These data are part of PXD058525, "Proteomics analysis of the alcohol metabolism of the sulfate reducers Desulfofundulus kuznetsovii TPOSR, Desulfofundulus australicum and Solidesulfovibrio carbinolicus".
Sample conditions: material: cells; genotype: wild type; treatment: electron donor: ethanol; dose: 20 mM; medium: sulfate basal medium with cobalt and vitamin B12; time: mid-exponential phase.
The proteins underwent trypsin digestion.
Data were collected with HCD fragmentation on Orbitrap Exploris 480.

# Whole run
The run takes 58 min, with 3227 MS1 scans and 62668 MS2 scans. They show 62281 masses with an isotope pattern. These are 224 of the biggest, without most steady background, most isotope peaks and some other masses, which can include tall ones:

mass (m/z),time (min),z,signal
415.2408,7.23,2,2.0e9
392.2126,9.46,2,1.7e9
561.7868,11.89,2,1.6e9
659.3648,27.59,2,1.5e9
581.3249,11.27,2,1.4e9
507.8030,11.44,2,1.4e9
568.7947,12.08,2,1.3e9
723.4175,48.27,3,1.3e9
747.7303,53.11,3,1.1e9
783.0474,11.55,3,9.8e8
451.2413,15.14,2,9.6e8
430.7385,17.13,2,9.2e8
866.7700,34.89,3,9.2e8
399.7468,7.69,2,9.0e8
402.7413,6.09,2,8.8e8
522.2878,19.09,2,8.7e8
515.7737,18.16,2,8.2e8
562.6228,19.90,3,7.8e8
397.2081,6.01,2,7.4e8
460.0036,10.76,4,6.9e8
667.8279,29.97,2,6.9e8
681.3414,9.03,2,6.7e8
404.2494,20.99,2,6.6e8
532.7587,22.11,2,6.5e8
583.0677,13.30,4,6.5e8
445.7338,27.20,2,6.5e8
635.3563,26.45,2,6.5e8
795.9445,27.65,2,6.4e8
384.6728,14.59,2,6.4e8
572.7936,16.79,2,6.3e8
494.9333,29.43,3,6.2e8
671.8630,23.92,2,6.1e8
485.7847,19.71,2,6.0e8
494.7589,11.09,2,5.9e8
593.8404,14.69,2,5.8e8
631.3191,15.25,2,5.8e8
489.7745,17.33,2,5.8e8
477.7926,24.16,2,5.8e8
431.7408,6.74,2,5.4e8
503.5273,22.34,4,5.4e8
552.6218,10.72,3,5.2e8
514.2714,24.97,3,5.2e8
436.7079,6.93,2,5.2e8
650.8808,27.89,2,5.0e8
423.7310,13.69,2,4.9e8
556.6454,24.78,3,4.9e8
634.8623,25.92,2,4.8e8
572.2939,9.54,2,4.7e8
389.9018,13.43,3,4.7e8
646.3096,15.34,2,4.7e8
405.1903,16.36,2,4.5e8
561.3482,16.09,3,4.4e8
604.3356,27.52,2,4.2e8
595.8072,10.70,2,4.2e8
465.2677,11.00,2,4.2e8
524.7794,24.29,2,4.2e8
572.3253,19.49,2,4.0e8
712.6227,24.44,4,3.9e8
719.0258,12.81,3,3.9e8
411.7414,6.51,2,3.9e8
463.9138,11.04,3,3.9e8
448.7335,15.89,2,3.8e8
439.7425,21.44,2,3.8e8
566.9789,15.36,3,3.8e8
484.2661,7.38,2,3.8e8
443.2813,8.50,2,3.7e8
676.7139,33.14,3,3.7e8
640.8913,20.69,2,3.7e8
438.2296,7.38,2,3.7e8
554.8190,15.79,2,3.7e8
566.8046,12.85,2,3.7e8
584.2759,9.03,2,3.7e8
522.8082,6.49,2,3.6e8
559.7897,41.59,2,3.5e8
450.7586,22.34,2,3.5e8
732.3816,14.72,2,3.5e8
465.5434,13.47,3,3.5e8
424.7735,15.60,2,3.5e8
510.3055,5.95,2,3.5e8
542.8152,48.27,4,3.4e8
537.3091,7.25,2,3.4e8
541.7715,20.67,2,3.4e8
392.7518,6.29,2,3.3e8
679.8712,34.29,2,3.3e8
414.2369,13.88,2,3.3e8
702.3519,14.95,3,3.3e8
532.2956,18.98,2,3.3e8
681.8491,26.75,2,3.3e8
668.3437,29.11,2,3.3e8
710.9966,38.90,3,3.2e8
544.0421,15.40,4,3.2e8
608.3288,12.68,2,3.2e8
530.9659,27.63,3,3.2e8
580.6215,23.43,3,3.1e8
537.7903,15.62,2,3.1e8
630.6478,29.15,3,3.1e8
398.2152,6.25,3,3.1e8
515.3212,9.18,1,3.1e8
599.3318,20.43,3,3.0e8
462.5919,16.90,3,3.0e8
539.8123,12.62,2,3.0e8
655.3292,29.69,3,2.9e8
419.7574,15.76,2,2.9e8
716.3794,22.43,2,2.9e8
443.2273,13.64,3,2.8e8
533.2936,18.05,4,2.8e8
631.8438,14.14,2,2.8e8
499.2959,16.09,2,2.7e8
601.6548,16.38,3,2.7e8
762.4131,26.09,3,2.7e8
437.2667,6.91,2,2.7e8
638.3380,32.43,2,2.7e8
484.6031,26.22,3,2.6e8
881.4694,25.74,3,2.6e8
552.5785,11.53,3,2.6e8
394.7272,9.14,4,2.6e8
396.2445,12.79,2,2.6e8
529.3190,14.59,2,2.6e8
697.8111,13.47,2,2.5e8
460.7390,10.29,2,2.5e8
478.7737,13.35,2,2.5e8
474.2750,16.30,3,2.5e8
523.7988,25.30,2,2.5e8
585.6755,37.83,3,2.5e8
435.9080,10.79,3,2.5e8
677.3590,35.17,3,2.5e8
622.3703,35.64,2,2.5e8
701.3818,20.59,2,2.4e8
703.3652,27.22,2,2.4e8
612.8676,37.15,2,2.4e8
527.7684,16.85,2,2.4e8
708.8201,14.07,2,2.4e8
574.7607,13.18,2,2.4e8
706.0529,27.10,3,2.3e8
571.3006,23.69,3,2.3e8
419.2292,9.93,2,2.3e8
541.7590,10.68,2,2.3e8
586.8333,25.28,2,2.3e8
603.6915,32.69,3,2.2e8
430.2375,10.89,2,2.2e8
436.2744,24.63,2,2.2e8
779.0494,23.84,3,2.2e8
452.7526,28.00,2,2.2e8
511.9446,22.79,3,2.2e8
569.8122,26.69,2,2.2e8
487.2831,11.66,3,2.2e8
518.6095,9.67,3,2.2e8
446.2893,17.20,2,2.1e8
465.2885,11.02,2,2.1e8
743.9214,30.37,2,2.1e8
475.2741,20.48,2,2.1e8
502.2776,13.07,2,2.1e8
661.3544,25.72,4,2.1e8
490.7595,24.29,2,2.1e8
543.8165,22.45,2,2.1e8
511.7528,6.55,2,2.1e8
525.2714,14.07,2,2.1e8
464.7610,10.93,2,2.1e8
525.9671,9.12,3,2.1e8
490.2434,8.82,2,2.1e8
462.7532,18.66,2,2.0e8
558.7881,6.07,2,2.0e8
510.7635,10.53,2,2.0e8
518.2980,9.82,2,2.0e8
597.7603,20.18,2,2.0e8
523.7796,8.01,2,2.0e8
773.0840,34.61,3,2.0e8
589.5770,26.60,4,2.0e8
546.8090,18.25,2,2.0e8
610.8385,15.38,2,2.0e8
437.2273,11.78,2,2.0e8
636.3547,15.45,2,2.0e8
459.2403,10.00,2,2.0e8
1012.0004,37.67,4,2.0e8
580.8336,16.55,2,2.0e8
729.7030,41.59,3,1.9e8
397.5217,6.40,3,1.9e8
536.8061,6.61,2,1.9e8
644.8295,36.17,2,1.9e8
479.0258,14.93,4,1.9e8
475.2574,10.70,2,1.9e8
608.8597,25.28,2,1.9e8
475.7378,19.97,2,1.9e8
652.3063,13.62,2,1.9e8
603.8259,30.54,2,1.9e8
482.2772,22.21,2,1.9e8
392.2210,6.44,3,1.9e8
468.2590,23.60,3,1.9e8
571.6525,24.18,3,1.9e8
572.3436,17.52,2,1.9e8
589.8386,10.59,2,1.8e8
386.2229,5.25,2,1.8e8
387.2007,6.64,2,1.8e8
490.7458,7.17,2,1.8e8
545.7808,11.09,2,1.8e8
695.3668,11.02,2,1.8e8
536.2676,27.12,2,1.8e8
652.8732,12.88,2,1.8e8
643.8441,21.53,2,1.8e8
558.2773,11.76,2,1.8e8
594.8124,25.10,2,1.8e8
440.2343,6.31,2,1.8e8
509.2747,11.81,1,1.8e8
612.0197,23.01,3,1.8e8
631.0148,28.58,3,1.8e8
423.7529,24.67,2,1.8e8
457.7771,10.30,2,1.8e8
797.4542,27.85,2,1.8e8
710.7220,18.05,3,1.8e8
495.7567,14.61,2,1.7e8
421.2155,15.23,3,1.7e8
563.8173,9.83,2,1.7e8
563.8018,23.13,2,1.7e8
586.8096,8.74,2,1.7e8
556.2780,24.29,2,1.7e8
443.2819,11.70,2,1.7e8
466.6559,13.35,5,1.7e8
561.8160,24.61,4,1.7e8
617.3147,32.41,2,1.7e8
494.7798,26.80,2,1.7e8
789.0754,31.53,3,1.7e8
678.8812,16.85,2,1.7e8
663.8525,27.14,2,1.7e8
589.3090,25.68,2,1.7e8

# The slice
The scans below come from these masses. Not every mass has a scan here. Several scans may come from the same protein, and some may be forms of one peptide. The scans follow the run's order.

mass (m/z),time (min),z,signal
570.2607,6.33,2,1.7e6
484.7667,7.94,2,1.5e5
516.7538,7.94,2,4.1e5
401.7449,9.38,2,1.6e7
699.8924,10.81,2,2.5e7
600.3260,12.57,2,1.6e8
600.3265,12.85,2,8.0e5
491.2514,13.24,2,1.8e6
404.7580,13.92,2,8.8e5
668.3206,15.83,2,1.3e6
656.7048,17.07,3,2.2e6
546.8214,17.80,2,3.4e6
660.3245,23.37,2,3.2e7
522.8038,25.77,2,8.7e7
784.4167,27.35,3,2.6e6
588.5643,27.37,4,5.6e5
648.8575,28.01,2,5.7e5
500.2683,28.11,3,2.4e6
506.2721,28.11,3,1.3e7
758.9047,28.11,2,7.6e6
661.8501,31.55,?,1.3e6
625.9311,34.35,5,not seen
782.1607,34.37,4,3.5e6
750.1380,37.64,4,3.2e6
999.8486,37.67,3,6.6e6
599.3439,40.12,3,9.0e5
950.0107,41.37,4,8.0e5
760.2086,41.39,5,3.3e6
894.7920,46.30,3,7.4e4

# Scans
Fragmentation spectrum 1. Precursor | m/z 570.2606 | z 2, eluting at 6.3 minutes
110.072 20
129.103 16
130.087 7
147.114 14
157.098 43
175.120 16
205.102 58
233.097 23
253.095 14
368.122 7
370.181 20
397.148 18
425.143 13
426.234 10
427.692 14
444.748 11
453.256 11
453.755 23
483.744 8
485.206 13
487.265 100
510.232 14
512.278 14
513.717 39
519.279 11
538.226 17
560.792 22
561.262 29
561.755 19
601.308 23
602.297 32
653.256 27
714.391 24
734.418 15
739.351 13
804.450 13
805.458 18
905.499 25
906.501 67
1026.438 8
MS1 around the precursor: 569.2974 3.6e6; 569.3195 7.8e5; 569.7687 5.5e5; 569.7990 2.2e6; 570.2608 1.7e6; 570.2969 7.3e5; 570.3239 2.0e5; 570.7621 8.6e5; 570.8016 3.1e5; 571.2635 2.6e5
Proposed sequence: LGDDHDPTNR
Assignment confidence: 99%
Peak identities: 110.072 -> imm. H | 175.120 -> y1 | 253.095 -> internal DH | 368.122 -> internal DDH | 370.181 -> y6(2+) | 425.143 -> internal GDDH | 427.692 -> y7(2+) | 485.206 -> y8(2+) | 487.265 -> y4 | 510.232 -> a5 | 513.717 -> y9(2+) | 538.226 -> b5 | 602.297 -> y5 | 653.256 -> b6 | 739.351 -> y6 | 1026.438 -> y9

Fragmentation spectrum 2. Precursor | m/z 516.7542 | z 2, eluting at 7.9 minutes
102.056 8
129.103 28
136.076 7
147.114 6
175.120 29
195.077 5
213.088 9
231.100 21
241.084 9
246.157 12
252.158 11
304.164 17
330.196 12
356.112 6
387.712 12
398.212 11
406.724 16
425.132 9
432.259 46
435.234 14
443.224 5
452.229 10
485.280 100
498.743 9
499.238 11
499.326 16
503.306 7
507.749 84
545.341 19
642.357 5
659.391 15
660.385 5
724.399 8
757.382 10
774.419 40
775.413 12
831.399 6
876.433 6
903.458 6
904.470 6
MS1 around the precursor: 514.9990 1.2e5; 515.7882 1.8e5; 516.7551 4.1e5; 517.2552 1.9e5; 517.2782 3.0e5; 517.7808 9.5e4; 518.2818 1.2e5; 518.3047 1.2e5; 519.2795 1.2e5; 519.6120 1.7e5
Proposed sequence: EEDNIKER
Assignment confidence: 99%
Peak identities: 102.056 -> a1 | 175.120 -> y1 | 231.100 -> a2 | 241.084 -> b2-H2O | 304.164 -> y2 | 330.196 -> y5(2+) | 356.112 -> b3-H2O | 387.712 -> y6(2+) | 432.259 -> y3 | 443.224 -> y7-H2O(2+) | 452.229 -> y7(2+) | 507.749 -> parent-H2O(2+) | 545.341 -> y4 | 642.357 -> y5-NH3 | 659.391 -> y5 | 757.382 -> y6-NH3 | 774.419 -> y6 | 903.458 -> y7

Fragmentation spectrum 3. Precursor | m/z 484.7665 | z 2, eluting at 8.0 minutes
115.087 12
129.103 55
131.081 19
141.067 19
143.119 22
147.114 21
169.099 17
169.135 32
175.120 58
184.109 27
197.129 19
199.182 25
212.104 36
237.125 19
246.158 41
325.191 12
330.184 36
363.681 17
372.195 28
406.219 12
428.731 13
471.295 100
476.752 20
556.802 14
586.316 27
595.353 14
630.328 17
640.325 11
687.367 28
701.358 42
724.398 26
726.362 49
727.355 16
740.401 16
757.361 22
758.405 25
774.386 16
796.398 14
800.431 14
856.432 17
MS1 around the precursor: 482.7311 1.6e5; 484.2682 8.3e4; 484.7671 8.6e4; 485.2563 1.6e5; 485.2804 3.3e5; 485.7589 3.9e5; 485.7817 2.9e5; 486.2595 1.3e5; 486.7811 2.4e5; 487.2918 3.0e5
Proposed sequence: APVAGPAETR
Assignment confidence: 70%
Could also be: something unlisted [30%]
Peak identities: 169.099 -> b2 | 175.120 -> y1 | 630.328 -> y6 | 701.358 -> y7 | 800.431 -> y8

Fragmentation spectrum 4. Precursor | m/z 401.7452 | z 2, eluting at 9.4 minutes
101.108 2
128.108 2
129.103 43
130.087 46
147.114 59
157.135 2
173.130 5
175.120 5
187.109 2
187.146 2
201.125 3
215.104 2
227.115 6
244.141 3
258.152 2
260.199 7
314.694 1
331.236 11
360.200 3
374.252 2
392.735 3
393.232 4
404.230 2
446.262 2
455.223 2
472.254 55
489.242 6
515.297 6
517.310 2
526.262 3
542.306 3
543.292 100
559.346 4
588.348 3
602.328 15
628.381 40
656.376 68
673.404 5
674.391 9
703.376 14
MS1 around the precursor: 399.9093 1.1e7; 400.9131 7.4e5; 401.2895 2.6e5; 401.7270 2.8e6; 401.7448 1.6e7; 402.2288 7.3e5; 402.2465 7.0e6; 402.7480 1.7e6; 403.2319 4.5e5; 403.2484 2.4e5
Proposed sequence: SRLDALK
Assignment confidence: 95%
Peak identities: 101.108 -> imm. K | 129.103 -> y1-H2O | 130.087 -> y1-NH3 | 147.114 -> y1 | 227.115 -> b2-NH3 | 244.141 -> b2 | 260.199 -> y2 | 331.236 -> y3 | 393.232 -> parent-NH3(2+) | 446.262 -> y4 | 455.223 -> b4-NH3 | 472.254 -> b4 | 515.297 -> a5 | 526.262 -> b5-NH3 | 543.292 -> b5 | 559.346 -> y5 | 628.381 -> a6 | 656.376 -> b6

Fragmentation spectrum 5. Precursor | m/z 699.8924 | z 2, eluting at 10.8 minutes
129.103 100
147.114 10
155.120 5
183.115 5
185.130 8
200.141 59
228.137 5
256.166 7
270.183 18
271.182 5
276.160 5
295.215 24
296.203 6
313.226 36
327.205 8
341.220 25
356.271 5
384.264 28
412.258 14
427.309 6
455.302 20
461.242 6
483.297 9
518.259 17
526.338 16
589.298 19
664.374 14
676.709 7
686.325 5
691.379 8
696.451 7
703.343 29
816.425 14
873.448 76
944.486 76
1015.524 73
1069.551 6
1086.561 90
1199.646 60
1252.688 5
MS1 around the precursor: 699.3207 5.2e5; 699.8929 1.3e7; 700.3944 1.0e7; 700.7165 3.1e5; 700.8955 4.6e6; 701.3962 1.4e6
Proposed sequence: AKLAAAGLNAGNAEK
Assignment confidence: 99%
Peak identities: 129.103 -> y1-H2O | 147.114 -> y1 | 183.115 -> b2-NH3 | 185.130 -> internal LA | 200.141 -> b2 | 228.137 -> internal LN | 256.166 -> internal LAA | 276.160 -> y2 | 295.215 -> b3-H2O | 296.203 -> b3-NH3 | 313.226 -> b3 | 327.205 -> internal LAAA | 356.271 -> a4 | 384.264 -> b4 | 427.309 -> a5 | 455.302 -> b5 | 461.242 -> y4 | 518.259 -> y5 | 526.338 -> b6 | 589.298 -> y6 | 664.374 -> y14(2+) | 691.379 -> parent-NH3(2+) | 696.451 -> b8 | 703.343 -> y7 | 816.425 -> y8 | 873.448 -> y9 | 944.486 -> y10 | 1015.524 -> y11 | 1086.561 -> y12 | 1199.646 -> y13

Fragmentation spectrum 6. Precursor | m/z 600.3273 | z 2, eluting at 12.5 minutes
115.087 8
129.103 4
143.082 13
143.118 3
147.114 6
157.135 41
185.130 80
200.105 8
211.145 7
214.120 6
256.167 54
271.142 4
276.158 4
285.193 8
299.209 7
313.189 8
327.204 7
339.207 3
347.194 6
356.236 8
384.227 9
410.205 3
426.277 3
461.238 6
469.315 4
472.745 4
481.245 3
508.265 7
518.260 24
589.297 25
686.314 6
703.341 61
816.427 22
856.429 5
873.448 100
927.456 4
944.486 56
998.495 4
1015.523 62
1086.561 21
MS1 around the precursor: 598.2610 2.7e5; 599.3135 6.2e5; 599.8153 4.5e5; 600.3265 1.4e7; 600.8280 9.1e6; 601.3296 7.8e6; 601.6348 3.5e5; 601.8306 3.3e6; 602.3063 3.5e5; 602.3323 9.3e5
Compared with scan 5, the neutral mass is about 199.13 Da lighter. The peaks in common include scan 5's y5, y6, y7, y8, y9, y10, y11 and y12. Moved by the same mass: scan 5's b4 to 185.130 (b2 here), b5 to 256.167 (b3 here), b6 to 327.204 (b4 here).
Proposed sequence: LAAAGLNAGNAEK
Assignment confidence: 99%
Peak identities: 115.087 -> internal AA-CO | 129.103 -> y1-H2O | 143.082 -> internal AA | 147.114 -> y1 | 157.135 -> a2 | 185.130 -> b2 | 200.105 -> internal AAG | 214.120 -> internal AAA | 256.167 -> b3 | 271.142 -> internal AAAG | 276.158 -> y2 | 299.209 -> a4 | 313.189 -> internal AAGL | 327.204 -> b4 | 347.194 -> y3 | 384.227 -> b5 | 461.238 -> y4 | 472.745 -> y10(2+) | 508.265 -> y11(2+) | 518.260 -> y5 | 589.297 -> y6 | 686.314 -> y7-NH3 | 703.341 -> y7 | 816.427 -> y8 | 856.429 -> y9-NH3 | 873.448 -> y9 | 927.456 -> y10-NH3 | 944.486 -> y10 | 998.495 -> y11-NH3 | 1015.523 -> y11 | 1086.561 -> y12

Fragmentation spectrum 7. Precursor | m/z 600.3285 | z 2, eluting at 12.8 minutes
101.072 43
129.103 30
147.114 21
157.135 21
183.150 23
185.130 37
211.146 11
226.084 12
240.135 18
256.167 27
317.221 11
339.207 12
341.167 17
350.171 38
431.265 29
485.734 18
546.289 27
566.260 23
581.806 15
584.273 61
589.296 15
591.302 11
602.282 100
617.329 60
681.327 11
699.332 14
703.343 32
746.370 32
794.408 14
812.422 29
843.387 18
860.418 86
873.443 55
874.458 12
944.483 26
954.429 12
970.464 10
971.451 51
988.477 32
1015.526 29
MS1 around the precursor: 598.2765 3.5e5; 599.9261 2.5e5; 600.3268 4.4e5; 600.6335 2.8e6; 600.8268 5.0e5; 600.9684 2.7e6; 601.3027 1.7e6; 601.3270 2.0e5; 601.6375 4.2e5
The same precursor as scan 6 and at about the same time. Shared peaks include scan 6's b2, b3, y1, y6, y7, y9, y10 and y11.
Proposed sequence: LAAAGLNAGNAEK
Assignment confidence: 99%
Peak identities: 129.103 -> y1-H2O | 147.114 -> y1 | 157.135 -> a2 | 185.130 -> b2 | 256.167 -> b3 | 589.296 -> y6 | 703.343 -> y7 | 873.443 -> y9 | 944.483 -> y10 | 1015.526 -> y11
Likely interfering peptide: EKGTDAPIQNEADNGLK/3 at m/z 600.63, with 317.221 -> y3 | 431.265 -> y4 | 546.289 -> y5 | 602.282 -> b6 | 617.329 -> y6 | 699.332 -> b7 | 746.370 -> y7 | 812.422 -> b8 | 860.418 -> y8 | 988.477 -> y9

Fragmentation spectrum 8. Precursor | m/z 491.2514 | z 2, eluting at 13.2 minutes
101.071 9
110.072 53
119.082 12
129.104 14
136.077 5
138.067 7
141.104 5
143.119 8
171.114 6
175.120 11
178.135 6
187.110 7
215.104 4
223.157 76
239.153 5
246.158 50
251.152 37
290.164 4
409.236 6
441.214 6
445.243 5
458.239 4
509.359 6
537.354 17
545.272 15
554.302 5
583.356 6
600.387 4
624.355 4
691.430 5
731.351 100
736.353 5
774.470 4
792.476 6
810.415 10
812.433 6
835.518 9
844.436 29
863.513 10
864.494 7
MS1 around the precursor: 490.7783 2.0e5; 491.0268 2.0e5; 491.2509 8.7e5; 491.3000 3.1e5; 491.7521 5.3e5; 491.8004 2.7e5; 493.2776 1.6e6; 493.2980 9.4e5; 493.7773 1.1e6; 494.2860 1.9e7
Proposed sequence: HIWSPDAR
Assignment confidence: 99%
Peak identities: 110.072 -> imm. H | 175.120 -> y1 | 223.157 -> a2 | 246.158 -> y2 | 251.152 -> b2 | 409.236 -> a3 | 441.214 -> y4-NH3 | 458.239 -> y4 | 545.272 -> y5 | 731.351 -> y6 | 736.353 -> b6 | 844.436 -> y7

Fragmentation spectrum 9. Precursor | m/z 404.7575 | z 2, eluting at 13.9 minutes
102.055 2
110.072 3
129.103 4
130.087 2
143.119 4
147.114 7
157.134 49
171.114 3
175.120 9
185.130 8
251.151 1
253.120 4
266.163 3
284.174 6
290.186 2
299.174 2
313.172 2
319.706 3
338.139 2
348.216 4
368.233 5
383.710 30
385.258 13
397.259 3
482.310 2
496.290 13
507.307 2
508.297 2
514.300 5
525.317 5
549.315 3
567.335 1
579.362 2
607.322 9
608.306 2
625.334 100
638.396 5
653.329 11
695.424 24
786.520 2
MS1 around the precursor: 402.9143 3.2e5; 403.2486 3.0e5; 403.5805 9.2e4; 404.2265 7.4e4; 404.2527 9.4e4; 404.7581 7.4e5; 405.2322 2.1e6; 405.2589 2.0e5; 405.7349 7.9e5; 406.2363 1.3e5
Proposed sequence: LGLQLHK
Assignment confidence: 99%
Peak identities: 110.072 -> imm. H | 129.103 -> y1-H2O | 130.087 -> y1-NH3 | 143.119 -> a2 | 147.114 -> y1 | 171.114 -> b2 | 266.163 -> y2-H2O | 284.174 -> y2 | 319.706 -> y5(2+) | 348.216 -> y6(2+) | 397.259 -> y3 | 507.307 -> y4-H2O | 525.317 -> y4 | 638.396 -> y5 | 695.424 -> y6

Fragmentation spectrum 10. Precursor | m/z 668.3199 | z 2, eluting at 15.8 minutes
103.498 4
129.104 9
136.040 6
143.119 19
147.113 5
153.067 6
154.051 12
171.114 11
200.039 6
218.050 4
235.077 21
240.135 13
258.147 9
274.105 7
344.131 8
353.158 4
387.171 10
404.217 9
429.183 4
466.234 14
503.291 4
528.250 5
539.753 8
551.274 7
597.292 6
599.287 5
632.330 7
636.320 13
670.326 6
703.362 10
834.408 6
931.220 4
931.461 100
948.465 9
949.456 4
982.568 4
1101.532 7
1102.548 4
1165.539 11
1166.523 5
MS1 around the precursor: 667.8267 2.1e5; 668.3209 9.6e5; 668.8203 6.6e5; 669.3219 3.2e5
Proposed sequence: AVSM(ox)PMAEVAADK
Assignment confidence: 99%
Peak identities: 129.104 -> y1-H2O | 143.119 -> a2 | 147.113 -> y1 | 171.114 -> b2 | 235.077 -> internal SM(ox) | 240.135 -> b3-H2O | 258.147 -> b3 | 387.171 -> b4-H2O | 404.217 -> y4 | 429.183 -> internal PMAE | 466.234 -> y9(2+) | 503.291 -> y5 | 528.250 -> internal PMAEV | 539.753 -> y10(2+) | 599.287 -> internal PMAEVA | 632.330 -> y6 | 636.320 -> parent-CH4SO(2+) | 703.362 -> y7 | 834.408 -> y8 | 931.461 -> y9 | 1101.532 -> y11-CH4SO | 1165.539 -> y11

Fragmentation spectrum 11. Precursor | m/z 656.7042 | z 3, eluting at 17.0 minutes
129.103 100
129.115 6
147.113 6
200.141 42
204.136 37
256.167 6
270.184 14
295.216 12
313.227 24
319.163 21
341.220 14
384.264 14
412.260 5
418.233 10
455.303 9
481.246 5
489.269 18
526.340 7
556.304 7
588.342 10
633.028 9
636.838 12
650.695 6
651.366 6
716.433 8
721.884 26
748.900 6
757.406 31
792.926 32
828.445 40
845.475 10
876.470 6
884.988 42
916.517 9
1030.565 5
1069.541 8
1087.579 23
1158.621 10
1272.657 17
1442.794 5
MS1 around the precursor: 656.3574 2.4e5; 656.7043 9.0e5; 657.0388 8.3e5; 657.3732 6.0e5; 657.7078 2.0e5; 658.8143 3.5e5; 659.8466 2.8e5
Relative to scan 5, this peptide measures about 569.32 Da heavier. The peaks in common include that scan's b2, b3, b4, b5, b6 and y1. Shifted by that mass: scan 5's y2 to 845.475 (y8 here), y4 to 1030.565 (y10 here), y5 to 1087.579 (y11 here), y6 to 1158.621 (y12 here), y7 to 1272.657 (y13 here).
Proposed sequence: AKLAAAGLNAGNAEKVAVDGK
Assignment confidence: 99%
Peak identities: 129.103 -> y1-H2O | 147.113 -> y1 | 200.141 -> b2 | 204.136 -> y2 | 256.167 -> internal LAA | 270.184 -> internal VAV | 295.216 -> b3-H2O | 313.227 -> b3 | 319.163 -> y3 | 384.264 -> b4 | 418.233 -> y4 | 455.303 -> b5 | 489.269 -> y5 | 526.340 -> b6 | 588.342 -> y6 | 633.028 -> y20(3+) | 636.838 -> y13(2+) | 650.695 -> parent-H2O(3+) | 716.433 -> y7 | 721.884 -> y15(2+) | 748.900 -> y16-NH3(2+) | 757.406 -> y16(2+) | 792.926 -> y17(2+) | 828.445 -> y18(2+) | 845.475 -> y8 | 876.470 -> y19-NH3(2+) | 884.988 -> y19(2+) | 916.517 -> y9 | 1030.565 -> y10 | 1087.579 -> y11 | 1158.621 -> y12 | 1272.657 -> y13

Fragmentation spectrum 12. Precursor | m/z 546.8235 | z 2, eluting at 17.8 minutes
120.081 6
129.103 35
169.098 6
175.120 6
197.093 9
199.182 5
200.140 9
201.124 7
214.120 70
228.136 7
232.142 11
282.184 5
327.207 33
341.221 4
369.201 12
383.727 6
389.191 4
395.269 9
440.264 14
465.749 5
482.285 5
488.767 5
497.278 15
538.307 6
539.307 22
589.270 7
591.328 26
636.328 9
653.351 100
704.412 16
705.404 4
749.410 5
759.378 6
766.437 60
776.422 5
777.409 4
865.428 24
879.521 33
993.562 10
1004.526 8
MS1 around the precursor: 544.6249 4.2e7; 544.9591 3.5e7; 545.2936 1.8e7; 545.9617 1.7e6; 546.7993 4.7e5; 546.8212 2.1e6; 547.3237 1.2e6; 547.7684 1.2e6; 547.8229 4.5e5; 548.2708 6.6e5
Proposed sequence: VNLINGLHGR
Assignment confidence: 99%
Peak identities: 175.120 -> y1 | 197.093 -> b2-NH3 | 200.140 -> internal NL-CO | 214.120 -> b2 | 228.136 -> internal NL | 232.142 -> y2 | 327.207 -> b3 | 341.221 -> internal NLI | 369.201 -> y3 | 440.264 -> y8(2+) | 482.285 -> y4 | 538.307 -> parent-NH3(2+) | 539.307 -> y5 | 636.328 -> y6-NH3 | 653.351 -> y6 | 749.410 -> y7-NH3 | 766.437 -> y7 | 879.521 -> y8 | 993.562 -> y9

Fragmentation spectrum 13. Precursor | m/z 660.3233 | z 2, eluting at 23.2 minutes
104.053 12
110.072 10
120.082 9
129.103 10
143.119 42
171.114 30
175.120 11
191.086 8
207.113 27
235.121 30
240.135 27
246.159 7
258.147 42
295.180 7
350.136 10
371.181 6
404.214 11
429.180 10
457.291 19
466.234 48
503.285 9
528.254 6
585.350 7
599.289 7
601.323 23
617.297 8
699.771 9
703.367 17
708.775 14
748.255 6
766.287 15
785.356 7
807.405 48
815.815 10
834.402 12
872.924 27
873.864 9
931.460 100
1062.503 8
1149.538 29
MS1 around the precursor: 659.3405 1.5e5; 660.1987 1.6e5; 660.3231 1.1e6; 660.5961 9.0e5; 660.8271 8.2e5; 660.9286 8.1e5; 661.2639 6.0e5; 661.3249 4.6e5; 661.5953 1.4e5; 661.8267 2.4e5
Against scan 10, this peptide measures about 15.99 Da lighter. Recurring here: that scan's b2, b3, y4, y5, y7, y8, y9 and y9(2+). Shifted by that mass: that scan's y11 to 1149.538.
Proposed sequence: AVSMPMAEVAADK
Assignment confidence: 99%
Peak identities: 104.053 -> imm. M | 129.103 -> y1-H2O | 143.119 -> a2 | 171.114 -> b2 | 240.135 -> b3-H2O | 258.147 -> b3 | 404.214 -> y4 | 429.180 -> internal PMAE | 466.234 -> y9(2+) | 503.285 -> y5 | 528.254 -> internal PMAEV | 599.289 -> internal PMAEVA | 703.367 -> y7 | 834.402 -> y8 | 931.460 -> y9 | 1062.503 -> y10 | 1149.538 -> y11

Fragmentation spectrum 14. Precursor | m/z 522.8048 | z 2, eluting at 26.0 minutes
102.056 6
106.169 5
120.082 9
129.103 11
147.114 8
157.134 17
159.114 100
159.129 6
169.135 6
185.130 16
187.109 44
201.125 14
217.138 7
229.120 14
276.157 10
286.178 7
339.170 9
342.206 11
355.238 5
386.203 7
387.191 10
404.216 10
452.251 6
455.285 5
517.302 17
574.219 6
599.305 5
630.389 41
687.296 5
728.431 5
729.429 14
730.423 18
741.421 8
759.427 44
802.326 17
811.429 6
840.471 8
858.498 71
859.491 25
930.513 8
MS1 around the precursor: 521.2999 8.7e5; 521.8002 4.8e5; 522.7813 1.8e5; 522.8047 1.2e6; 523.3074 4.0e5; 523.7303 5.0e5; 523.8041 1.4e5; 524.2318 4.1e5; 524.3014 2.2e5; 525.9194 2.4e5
Proposed sequence: SVVELLQEK
Assignment confidence: 99%
Peak identities: 102.056 -> imm. E | 129.103 -> y1-H2O | 147.114 -> y1 | 159.114 -> a2 | 187.109 -> b2 | 201.125 -> internal VE-CO | 229.120 -> internal VE | 276.157 -> y2 | 286.178 -> b3 | 342.206 -> internal VEL | 355.238 -> internal LLQ | 386.203 -> y3-H2O | 387.191 -> y3-NH3 | 404.216 -> y3 | 517.302 -> y4 | 630.389 -> y5 | 741.421 -> y6-H2O | 759.427 -> y6 | 858.498 -> y7

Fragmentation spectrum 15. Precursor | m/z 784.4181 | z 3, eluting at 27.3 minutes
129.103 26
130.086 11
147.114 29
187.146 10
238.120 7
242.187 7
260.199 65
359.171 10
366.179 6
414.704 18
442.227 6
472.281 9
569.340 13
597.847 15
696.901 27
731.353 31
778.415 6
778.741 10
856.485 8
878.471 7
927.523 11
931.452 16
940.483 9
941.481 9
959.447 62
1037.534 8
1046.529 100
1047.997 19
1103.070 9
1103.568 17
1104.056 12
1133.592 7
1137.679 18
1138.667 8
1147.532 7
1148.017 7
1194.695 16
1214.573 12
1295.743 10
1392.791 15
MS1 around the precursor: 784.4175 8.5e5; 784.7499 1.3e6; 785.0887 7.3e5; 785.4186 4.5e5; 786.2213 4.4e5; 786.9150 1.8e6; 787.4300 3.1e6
Proposed sequence: SDRPAFGPMPTGPLAVREPDLK
Assignment confidence: 99%
Peak identities: 129.103 -> y1-H2O | 130.086 -> y1-NH3 | 147.114 -> y1 | 242.187 -> y2-H2O | 260.199 -> y2 | 359.171 -> b3 | 366.179 -> b7(2+) | 414.704 -> b8(2+) | 472.281 -> y4 | 569.340 -> y10(2+) | 597.847 -> y11(2+) | 696.901 -> y13(2+) | 731.353 -> b7 | 778.415 -> parent-H2O(3+) | 778.741 -> parent-NH3(3+) | 856.485 -> y7 | 927.523 -> y8 | 931.452 -> a9 | 940.483 -> b18(2+) | 959.447 -> b9 | 1037.534 -> b20-H2O(2+) | 1046.529 -> b20(2+) | 1103.070 -> b21(2+) | 1103.568 -> b21(2+) iso1 | 1137.679 -> y10 | 1194.695 -> y11 | 1214.573 -> b12 | 1295.743 -> y12 | 1392.791 -> y13

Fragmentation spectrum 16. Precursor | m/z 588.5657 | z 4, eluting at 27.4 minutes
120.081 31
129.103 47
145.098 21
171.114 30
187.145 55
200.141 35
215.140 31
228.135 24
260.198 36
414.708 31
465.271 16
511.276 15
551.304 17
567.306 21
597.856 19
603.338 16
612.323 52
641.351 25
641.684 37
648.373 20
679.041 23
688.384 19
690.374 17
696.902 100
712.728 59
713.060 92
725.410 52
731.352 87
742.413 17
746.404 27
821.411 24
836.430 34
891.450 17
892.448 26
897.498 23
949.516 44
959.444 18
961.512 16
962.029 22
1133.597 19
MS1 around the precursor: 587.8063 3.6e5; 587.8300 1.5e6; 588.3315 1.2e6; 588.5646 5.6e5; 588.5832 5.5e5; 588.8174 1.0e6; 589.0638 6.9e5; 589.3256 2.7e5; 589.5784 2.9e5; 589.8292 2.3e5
Same neutral mass as scan 15, at another charge and at about the same time. Shared peaks include that scan's b7, b8(2+), b9, y2, y11(2+) and y13(2+).
Proposed sequence: SDRPAFGPMPTGPLAVREPDLK
Assignment confidence: 90%
Peak identities: 120.081 -> imm. F | 129.103 -> y1-H2O | 260.198 -> y2 | 414.708 -> b8(2+) | 597.856 -> y11(2+) | 648.373 -> y12(2+) | 688.384 -> y13-NH3(2+) | 696.902 -> y13(2+) | 731.352 -> b7 | 959.444 -> b9

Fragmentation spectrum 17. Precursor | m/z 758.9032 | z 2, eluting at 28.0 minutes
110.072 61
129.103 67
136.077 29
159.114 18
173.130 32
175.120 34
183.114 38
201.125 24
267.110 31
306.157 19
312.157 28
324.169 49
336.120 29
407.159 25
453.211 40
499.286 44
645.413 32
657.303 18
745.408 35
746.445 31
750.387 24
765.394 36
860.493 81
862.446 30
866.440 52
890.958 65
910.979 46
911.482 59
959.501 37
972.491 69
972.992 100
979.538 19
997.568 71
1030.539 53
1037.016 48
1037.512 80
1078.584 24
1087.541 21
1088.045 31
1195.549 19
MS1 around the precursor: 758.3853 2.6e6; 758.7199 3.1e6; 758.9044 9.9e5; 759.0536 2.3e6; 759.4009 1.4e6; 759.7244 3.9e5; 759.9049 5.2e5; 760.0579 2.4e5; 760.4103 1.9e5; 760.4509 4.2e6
Proposed sequence: GYDALHNTPLFIR
Assignment confidence: 99%
Peak identities: 110.072 -> imm. H | 136.077 -> imm. Y | 175.120 -> y1 | 336.120 -> b3 | 407.159 -> b4 | 499.286 -> y8(2+) | 645.413 -> y5 | 657.303 -> b6 | 750.387 -> parent-NH3(2+) | 997.568 -> y8
Likely interfering peptide: SVHEPMYTGLKAVDAMTPIGR/3 at m/z 758.39, with 324.169 -> b3 | 453.211 -> b4 | 745.408 -> y7 | 959.501 -> y9 | 1030.539 -> y10

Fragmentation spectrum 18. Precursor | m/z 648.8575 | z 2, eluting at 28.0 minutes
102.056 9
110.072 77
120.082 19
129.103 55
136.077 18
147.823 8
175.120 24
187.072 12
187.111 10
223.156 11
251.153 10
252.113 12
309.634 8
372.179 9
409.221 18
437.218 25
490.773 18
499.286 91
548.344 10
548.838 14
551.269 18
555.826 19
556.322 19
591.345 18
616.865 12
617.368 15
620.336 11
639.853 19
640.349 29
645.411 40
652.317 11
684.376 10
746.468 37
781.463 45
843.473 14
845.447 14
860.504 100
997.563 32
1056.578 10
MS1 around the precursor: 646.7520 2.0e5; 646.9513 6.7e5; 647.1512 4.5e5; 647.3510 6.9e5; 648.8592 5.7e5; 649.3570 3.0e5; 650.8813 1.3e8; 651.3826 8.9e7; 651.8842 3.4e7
Against scan 17, the neutral mass is about 220.09 Da lighter. The peaks in common include scan 17's y1, y5, y8 and y8(2+). Shifted by that mass: scan 17's b4 to 187.072 (b2 here), b6 to 437.218 (b4 here).
Proposed sequence: DALHNTPLFIR
Assignment confidence: 99%
Peak identities: 110.072 -> imm. H | 120.082 -> imm. F | 175.120 -> y1 | 187.072 -> b2 | 223.156 -> internal LH-CO | 251.153 -> internal LH | 252.113 -> internal HN | 409.221 -> a4 | 437.218 -> b4 | 490.773 -> y8-NH3(2+) | 499.286 -> y8(2+) | 551.269 -> b5 | 555.826 -> y9(2+) | 591.345 -> y10(2+) | 639.853 -> parent-H2O(2+) | 640.349 -> parent-NH3(2+) | 645.411 -> y5 | 652.317 -> b6 | 746.468 -> y6 | 843.473 -> y7-NH3 | 860.504 -> y7 | 997.563 -> y8

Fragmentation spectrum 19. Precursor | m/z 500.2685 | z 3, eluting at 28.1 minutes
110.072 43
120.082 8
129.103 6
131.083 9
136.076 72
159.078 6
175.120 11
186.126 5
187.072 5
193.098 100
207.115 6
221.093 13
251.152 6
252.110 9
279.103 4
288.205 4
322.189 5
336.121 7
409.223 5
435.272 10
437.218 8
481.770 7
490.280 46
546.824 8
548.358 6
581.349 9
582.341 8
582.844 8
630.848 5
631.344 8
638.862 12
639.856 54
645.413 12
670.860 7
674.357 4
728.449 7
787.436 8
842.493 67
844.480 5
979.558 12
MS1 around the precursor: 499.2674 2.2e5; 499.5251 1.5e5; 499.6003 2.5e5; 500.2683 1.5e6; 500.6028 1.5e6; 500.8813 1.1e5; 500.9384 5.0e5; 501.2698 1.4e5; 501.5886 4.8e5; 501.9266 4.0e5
Compared with scan 17, the neutral mass is about 18.01 Da lighter. Recurring here: scan 17's b3, y1 and y5. Shifted by that mass, divided by the ion's charge: that scan's y8 to 979.558, y8(2+) to 490.280.
Proposed sequence: GYDALHNT(-h2o)PLFIR
Assignment confidence: 90%
Peak identities: 110.072 -> imm. H | 120.082 -> imm. F | 136.076 -> imm. Y | 159.078 -> internal DA-CO | 175.120 -> y1 | 187.072 -> internal DA | 193.098 -> a2 | 221.093 -> b2 | 251.152 -> internal LH | 252.110 -> internal HN | 288.205 -> y2 | 322.189 -> internal ALH | 336.121 -> b3 | 435.272 -> y3 | 437.218 -> internal DALH | 481.770 -> y8-NH3(2+) | 490.280 -> y8(2+) | 546.824 -> y9(2+) | 548.358 -> y4 | 582.341 -> y10(2+) | 582.844 -> y10(2+) iso1 | 630.848 -> y11-H2O(2+) | 631.344 -> y11-NH3(2+) | 639.856 -> y11(2+) | 645.413 -> y5 | 728.449 -> y6 | 842.493 -> y7 | 979.558 -> y8

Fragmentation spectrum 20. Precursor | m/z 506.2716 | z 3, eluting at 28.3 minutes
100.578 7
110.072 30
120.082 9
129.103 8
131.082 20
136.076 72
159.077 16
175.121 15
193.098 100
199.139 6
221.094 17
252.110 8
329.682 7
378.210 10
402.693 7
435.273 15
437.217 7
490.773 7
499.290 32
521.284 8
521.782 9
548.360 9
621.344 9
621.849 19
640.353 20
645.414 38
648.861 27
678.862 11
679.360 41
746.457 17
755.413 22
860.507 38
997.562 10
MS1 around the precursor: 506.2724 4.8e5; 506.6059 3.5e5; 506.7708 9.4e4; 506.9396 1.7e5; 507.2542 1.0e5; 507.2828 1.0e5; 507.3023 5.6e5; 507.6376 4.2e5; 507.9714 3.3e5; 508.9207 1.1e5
Same neutral mass as scan 17, at another charge and at about the same time. Shared peaks include scan 17's y1, y5, y8 and y8(2+).
Proposed sequence: GYDALHNTPLFIR
Assignment confidence: 99%
Peak identities: 110.072 -> imm. H | 120.082 -> imm. F | 136.076 -> imm. Y | 175.121 -> y1 | 193.098 -> a2 | 221.094 -> b2 | 252.110 -> internal HN | 435.273 -> y3 | 437.217 -> internal DALH | 490.773 -> y8-NH3(2+) | 499.290 -> y8(2+) | 548.360 -> y4 | 640.353 -> y11-NH3(2+) | 645.414 -> y5 | 648.861 -> y11(2+) | 746.457 -> y6 | 860.507 -> y7 | 997.562 -> y8

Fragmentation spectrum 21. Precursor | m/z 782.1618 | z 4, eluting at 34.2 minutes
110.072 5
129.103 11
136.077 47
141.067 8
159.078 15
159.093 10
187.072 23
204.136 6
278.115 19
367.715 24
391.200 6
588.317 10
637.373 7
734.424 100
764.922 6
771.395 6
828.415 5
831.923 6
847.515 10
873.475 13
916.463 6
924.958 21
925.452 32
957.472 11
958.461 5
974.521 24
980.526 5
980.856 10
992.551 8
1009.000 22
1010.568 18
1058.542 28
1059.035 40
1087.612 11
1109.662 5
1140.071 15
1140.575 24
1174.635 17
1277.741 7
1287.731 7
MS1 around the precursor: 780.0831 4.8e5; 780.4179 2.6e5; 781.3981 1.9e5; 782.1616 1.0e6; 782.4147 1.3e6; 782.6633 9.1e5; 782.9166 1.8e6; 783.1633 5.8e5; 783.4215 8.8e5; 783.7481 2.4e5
Proposed sequence: GEADVDKLEWGALNVHNPAVYLPSFAGKK
Assignment confidence: 90%
Peak identities: 110.072 -> imm. H | 129.103 -> y1-H2O | 136.077 -> imm. Y | 159.078 -> a2 | 159.093 -> imm. W | 187.072 -> b2 | 367.715 -> y7(2+) | 588.317 -> internal PSFAGK | 637.373 -> y6 | 734.424 -> y7 | 764.922 -> y14(2+) | 828.415 -> b8 | 847.515 -> y8 | 924.958 -> b17(2+) | 925.452 -> b17(2+) iso1 | 957.472 -> b9 | 980.526 -> y27(3+) | 980.856 -> y27(3+) iso1 | 992.551 -> y9-H2O | 1009.000 -> b19(2+) | 1010.568 -> y9 | 1058.542 -> b20(2+) | 1059.035 -> b20(2+) iso1 | 1109.662 -> y10 | 1140.071 -> b21(2+) | 1140.575 -> b21(2+) iso1 | 1277.741 -> y12
Likely interfering peptide: YNLSLTGDDVVALGK/2 at m/z 782.92, with 204.136 -> y2 | 278.115 -> b2 | 391.200 -> b3 | 873.475 -> y9 | 974.521 -> y10 | 1087.612 -> y11 | 1174.635 -> y12 | 1287.731 -> y13

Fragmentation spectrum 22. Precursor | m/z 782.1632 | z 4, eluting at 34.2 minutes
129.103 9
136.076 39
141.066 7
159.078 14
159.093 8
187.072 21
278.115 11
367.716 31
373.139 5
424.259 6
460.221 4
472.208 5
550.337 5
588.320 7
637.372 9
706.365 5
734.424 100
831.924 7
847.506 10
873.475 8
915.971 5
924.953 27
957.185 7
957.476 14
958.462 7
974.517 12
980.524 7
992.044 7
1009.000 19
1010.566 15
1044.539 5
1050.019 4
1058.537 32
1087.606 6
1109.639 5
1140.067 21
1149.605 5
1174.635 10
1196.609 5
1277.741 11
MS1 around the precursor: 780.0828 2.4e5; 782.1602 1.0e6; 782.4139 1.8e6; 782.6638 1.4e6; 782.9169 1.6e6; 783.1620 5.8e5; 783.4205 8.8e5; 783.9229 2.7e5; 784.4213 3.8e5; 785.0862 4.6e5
The same precursor as scan 21 and at about the same time. Recurring here: scan 21's y6, y7, y7(2+), y8, y9, y10, y12 and y27(3+).
Proposed sequence: GEADVDKLEWGALNVHNPAVYLPSFAGKK
Assignment confidence: 90%
Peak identities: 129.103 -> y1-H2O | 136.076 -> imm. Y | 159.078 -> a2 | 159.093 -> imm. W | 187.072 -> b2 | 367.716 -> y7(2+) | 373.139 -> b4 | 424.259 -> y8(2+) | 460.221 -> internal PSFAG | 472.208 -> b5 | 550.337 -> y5 | 588.320 -> internal PSFAGK | 637.372 -> y6 | 734.424 -> y7 | 847.506 -> y8 | 924.953 -> b17(2+) | 980.524 -> y27(3+) | 992.044 -> y19(2+) | 1009.000 -> b19(2+) | 1010.566 -> y9 | 1050.019 -> b20-NH3(2+) | 1058.537 -> b20(2+) | 1109.639 -> y10 | 1140.067 -> b21(2+) | 1149.605 -> y21(2+) | 1196.609 -> b22(2+) | 1277.741 -> y12
Likely interfering peptide: YNLSLTGDDVVALGK/2 at m/z 782.92, with 278.115 -> b2 | 873.475 -> y9 | 974.517 -> y10 | 1087.606 -> y11 | 1174.635 -> y12

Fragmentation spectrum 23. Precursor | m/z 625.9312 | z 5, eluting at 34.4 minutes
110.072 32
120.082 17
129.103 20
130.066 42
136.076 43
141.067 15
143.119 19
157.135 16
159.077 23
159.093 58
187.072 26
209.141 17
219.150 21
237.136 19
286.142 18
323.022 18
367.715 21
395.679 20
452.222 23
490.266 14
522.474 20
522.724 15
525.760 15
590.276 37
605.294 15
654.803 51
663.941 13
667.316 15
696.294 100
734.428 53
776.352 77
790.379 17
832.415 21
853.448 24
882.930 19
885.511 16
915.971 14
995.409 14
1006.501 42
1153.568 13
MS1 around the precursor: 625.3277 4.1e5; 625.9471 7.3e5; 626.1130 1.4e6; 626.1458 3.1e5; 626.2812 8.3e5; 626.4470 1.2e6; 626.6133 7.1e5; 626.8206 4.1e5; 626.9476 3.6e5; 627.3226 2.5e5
The same neutral mass as scan 21, in a different charge state and at about the same time. Recurring here: scan 21's b2, y7 and y7(2+).
Proposed sequence: GEADVDKLEWGALNVHNPAVYLPSFAGKK
Assignment confidence: 60%
Could also be: something unlisted [40%]
Peak identities: 110.072 -> imm. H | 120.082 -> imm. F | 129.103 -> y1-H2O | 136.076 -> imm. Y | 159.077 -> a2 | 159.093 -> imm. W | 187.072 -> b2 | 286.142 -> internal ADV | 367.715 -> y7(2+) | 734.428 -> y7 | 790.379 -> b15-H2O(2+)

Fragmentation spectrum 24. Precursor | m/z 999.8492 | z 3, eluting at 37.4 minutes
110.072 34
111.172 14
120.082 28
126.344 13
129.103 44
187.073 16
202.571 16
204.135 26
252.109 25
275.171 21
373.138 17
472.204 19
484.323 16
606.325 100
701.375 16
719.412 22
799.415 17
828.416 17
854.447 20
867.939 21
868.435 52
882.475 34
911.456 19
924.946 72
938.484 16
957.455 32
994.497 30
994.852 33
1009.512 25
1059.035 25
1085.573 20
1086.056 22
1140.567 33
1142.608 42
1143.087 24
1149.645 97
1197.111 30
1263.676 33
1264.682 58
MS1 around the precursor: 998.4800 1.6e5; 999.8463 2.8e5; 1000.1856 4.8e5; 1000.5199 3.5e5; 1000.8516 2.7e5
Compared with scan 21, the neutral mass is about 128.09 Da lighter. The peaks in common include scan 21's b2, b8, b9 and b17(2+). Shifted by that mass: that scan's y7 to 606.325 (y6 here), y8 to 719.412 (y7 here), y9 to 882.475 (y8 here), y12 to 1149.645 (y11 here).
Proposed sequence: GEADVDKLEWGALNVHNPAVYLPSFAGK
Assignment confidence: 90%
Peak identities: 110.072 -> imm. H | 120.082 -> imm. F | 129.103 -> y1-H2O | 187.073 -> b2 | 204.135 -> y2 | 252.109 -> internal HN | 275.171 -> y3 | 373.138 -> b4 | 472.204 -> b5 | 606.325 -> y6 | 719.412 -> y7 | 828.416 -> b8 | 867.939 -> b16(2+) | 882.475 -> y8 | 924.946 -> b17(2+) | 957.455 -> b9 | 1085.573 -> y20(2+) | 1149.645 -> y11 | 1263.676 -> y12

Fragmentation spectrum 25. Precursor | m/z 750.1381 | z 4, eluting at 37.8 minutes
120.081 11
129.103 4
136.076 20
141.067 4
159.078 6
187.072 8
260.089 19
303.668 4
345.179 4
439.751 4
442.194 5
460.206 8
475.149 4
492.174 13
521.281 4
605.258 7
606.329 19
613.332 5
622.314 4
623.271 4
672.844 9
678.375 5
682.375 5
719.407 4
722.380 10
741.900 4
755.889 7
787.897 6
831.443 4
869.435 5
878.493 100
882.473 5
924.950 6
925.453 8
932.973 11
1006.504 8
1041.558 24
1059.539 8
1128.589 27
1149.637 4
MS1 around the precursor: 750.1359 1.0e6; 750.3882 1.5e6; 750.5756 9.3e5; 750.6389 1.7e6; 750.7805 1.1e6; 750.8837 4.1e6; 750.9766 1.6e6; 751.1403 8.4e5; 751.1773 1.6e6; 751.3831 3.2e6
Same neutral mass as scan 24, at another charge and at about the same time. Recurring here: that scan's b2, b17(2+), y6, y7, y8 and y11.
Proposed sequence: GEADVDKLEWGALNVHNPAVYLPSFAGK
Assignment confidence: 60%
Could also be: something unlisted [40%]
Peak identities: 120.081 -> imm. F | 129.103 -> y1-H2O | 136.076 -> imm. Y | 159.078 -> a2 | 187.072 -> b2 | 303.668 -> y6(2+) | 606.329 -> y6 | 719.407 -> y7 | 741.900 -> y14-NH3(2+) | 882.473 -> y8 | 924.950 -> b17(2+) | 925.453 -> b17(2+) iso1 | 1149.637 -> y11
Likely interfering peptide: SGDLSYPVFNFVR/2 at m/z 750.88, with 260.089 -> b3 | 460.206 -> b5 | 623.271 -> b6 | 682.375 -> y5 | 878.493 -> y7 | 1041.558 -> y8 | 1128.589 -> y9

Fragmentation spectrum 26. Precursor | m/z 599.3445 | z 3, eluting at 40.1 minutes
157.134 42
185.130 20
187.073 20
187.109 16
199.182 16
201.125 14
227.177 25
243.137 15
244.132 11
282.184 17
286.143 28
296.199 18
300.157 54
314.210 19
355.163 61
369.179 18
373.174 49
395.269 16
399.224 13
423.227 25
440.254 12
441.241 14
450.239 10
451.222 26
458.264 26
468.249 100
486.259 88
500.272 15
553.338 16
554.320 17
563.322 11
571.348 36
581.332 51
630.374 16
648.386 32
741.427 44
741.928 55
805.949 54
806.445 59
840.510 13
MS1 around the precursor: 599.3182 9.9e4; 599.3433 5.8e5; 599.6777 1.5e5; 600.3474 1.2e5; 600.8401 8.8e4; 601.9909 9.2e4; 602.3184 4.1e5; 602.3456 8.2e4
Proposed sequence: ALEWGERIPLGVLWR as its M+1 isotope
Assignment confidence: 90%
Peak identities: 157.134 -> a2 | 185.130 -> b2 | 630.374 -> y5 | 648.386 -> y11(2+) | 741.427 -> y12(2+) | 741.928 -> y12(2+) iso1 | 805.949 -> y13(2+) | 806.445 -> y13(2+) iso1 | 840.510 -> y7

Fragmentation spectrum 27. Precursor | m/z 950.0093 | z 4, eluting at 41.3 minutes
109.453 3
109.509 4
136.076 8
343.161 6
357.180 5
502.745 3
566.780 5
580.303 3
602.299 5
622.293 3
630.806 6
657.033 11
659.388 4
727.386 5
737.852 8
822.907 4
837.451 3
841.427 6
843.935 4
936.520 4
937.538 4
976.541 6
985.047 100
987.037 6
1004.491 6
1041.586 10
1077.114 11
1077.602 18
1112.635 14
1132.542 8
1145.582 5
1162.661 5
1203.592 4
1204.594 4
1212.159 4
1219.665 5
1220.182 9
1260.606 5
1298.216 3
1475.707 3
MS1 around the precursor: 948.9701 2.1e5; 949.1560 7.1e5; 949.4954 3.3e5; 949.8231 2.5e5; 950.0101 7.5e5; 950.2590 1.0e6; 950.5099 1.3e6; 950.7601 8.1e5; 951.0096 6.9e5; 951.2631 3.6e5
Proposed sequence: TIHDLFNYQAGVDVAAIPPLLQFKLEEDNIKER
Assignment confidence: 99%
Peak identities: 136.076 -> imm. Y | 343.161 -> internal DNI | 357.180 -> internal DVAA | 502.745 -> b8(2+) | 566.780 -> b9(2+) | 580.303 -> b5 | 602.299 -> b10(2+) | 622.293 -> b11-NH3(2+) | 630.806 -> b11(2+) | 657.033 -> y16(3+) | 659.388 -> y5 | 727.386 -> b6 | 737.852 -> b13(2+) | 822.907 -> b15(2+) | 841.427 -> b7 | 936.520 -> y15(2+) | 976.541 -> y16-NH3(2+) | 985.047 -> y16(2+) | 1004.491 -> b8 | 1041.586 -> y17(2+) | 1077.114 -> y18(2+) | 1112.635 -> y19(2+) | 1132.542 -> b9 | 1145.582 -> y9 | 1203.592 -> b10 | 1204.594 -> b10 iso1 | 1219.665 -> y21(2+) | 1260.606 -> b11

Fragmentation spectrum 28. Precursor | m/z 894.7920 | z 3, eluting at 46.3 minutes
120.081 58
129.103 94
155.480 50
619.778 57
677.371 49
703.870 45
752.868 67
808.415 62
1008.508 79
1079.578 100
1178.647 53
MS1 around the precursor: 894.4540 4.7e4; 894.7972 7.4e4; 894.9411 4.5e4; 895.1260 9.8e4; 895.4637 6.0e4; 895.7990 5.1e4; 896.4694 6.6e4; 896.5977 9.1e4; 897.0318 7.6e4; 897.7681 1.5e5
Proposed sequence: TQPHGAPSEAFNPVAVAVTMGAGFVAR
Assignment confidence: 60%
Could also be: something unlisted [40%]
Peak identities: 120.081 -> imm. F | 677.371 -> y7 | 752.868 -> b15(2+) | 808.415 -> y8 | 1079.578 -> y11 | 1178.647 -> y12

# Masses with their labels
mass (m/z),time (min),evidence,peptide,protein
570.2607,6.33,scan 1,LGDDHDPTNR,2-oxoacid ferredoxin oxidoreductase (A0A4P6HJB0)
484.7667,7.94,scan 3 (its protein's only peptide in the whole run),APVAGPAETR (uncertain),"histidine kinase (A0A4P6HH06), if the peptide is right (rests on one peptide)"
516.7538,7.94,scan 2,EEDNIKER,4Fe-4S dicluster domain-containing protein (A0A4V0YQC4)
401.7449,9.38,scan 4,SRLDALK,4Fe-4S dicluster domain-containing protein (A0A4V0YQC4)
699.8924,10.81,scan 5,AKLAAAGLNAGNAEK,4Fe-4S dicluster domain-containing protein (A0A4V0YQC4)
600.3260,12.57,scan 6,LAAAGLNAGNAEK,4Fe-4S dicluster domain-containing protein (A0A4V0YQC4)
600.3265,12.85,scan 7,LAAAGLNAGNAEK,4Fe-4S dicluster domain-containing protein (A0A4V0YQC4)
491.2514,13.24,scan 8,HIWSPDAR,queE
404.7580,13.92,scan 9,LGLQLHK,queE
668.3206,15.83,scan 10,AVSM(ox)PMAEVAADK,4Fe-4S dicluster domain-containing protein (A0A4V0YQC4)
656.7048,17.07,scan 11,AKLAAAGLNAGNAEKVAVDGK,4Fe-4S dicluster domain-containing protein (A0A4V0YQC4)
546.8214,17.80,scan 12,VNLINGLHGR,2-oxoacid ferredoxin oxidoreductase (A0A4P6HJB0)
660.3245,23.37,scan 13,AVSMPMAEVAADK,4Fe-4S dicluster domain-containing protein (A0A4V0YQC4)
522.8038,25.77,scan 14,SVVELLQEK,4Fe-4S dicluster domain-containing protein (A0A4V0YQC4)
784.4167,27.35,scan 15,SDRPAFGPMPTGPLAVREPDLK,2-oxoacid ferredoxin oxidoreductase (A0A4P6HJB0)
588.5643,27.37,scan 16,SDRPAFGPMPTGPLAVREPDLK,2-oxoacid ferredoxin oxidoreductase (A0A4P6HJB0)
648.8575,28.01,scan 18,DALHNTPLFIR,4Fe-4S dicluster domain-containing protein (A0A4V0YQC4)
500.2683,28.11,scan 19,GYDALHNT(-h2o)PLFIR,4Fe-4S dicluster domain-containing protein (A0A4V0YQC4)
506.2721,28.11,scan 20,GYDALHNTPLFIR,4Fe-4S dicluster domain-containing protein (A0A4V0YQC4)
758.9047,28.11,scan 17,GYDALHNTPLFIR,4Fe-4S dicluster domain-containing protein (A0A4V0YQC4)
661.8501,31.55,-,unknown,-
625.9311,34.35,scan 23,GEADVDKLEWGALNVHNPAVYLPSFAGKK (uncertain),"4Fe-4S dicluster domain-containing protein (A0A4V0YQC4), if the peptide is right"
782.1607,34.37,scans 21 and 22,GEADVDKLEWGALNVHNPAVYLPSFAGKK,4Fe-4S dicluster domain-containing protein (A0A4V0YQC4)
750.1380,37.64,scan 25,GEADVDKLEWGALNVHNPAVYLPSFAGK (uncertain),"4Fe-4S dicluster domain-containing protein (A0A4V0YQC4), if the peptide is right"
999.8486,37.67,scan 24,GEADVDKLEWGALNVHNPAVYLPSFAGK,4Fe-4S dicluster domain-containing protein (A0A4V0YQC4)
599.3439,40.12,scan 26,ALEWGERIPLGVLWR as its M+1 isotope,2-oxoacid ferredoxin oxidoreductase (A0A4P6HJB0)
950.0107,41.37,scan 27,TIHDLFNYQAGVDVAAIPPLLQFKLEEDNIKER,4Fe-4S dicluster domain-containing protein (A0A4V0YQC4)
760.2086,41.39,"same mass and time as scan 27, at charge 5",TIHDLFNYQAGVDVAAIPPLLQFKLEEDNIKER,4Fe-4S dicluster domain-containing protein (A0A4V0YQC4)
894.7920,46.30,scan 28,TQPHGAPSEAFNPVAVAVTMGAGFVAR (uncertain),"2-oxoacid ferredoxin oxidoreductase (A0A4P6HJB0), if the peptide is right"

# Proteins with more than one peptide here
- Scans 1, 12, 15, 16 and 26: 4 peptides of 2-oxoacid ferredoxin oxidoreductase (C3Y92_08005, A0A4P6HJB0, Solidesulfovibrio carbinolicus). These scans cover residues 59-68, 217-226 and 233-269 of its 279 residues. Scan 28 may belong here too.
- Scans 2, 4, 5, 6, 7, 10, 11, 13, 14, 17, 18, 19, 20, 21, 22, 24 and 27: 12 peptides of 4Fe-4S dicluster domain-containing protein (C3Y92_00575, A0A4V0YQC4, Solidesulfovibrio carbinolicus). These scans cover residues 2-8, 27-68, 80-88, 113-133, 143-155 and 289-321 of its 323 residues. Scans 23 and 25 may belong here too.
- Scans 8 and 9: 2 peptides of 7-carboxy-7-deazaguanine synthase (queE, A0A4P6HIV8, Solidesulfovibrio carbinolicus). These scans cover residues 194-208 of its 210 residues.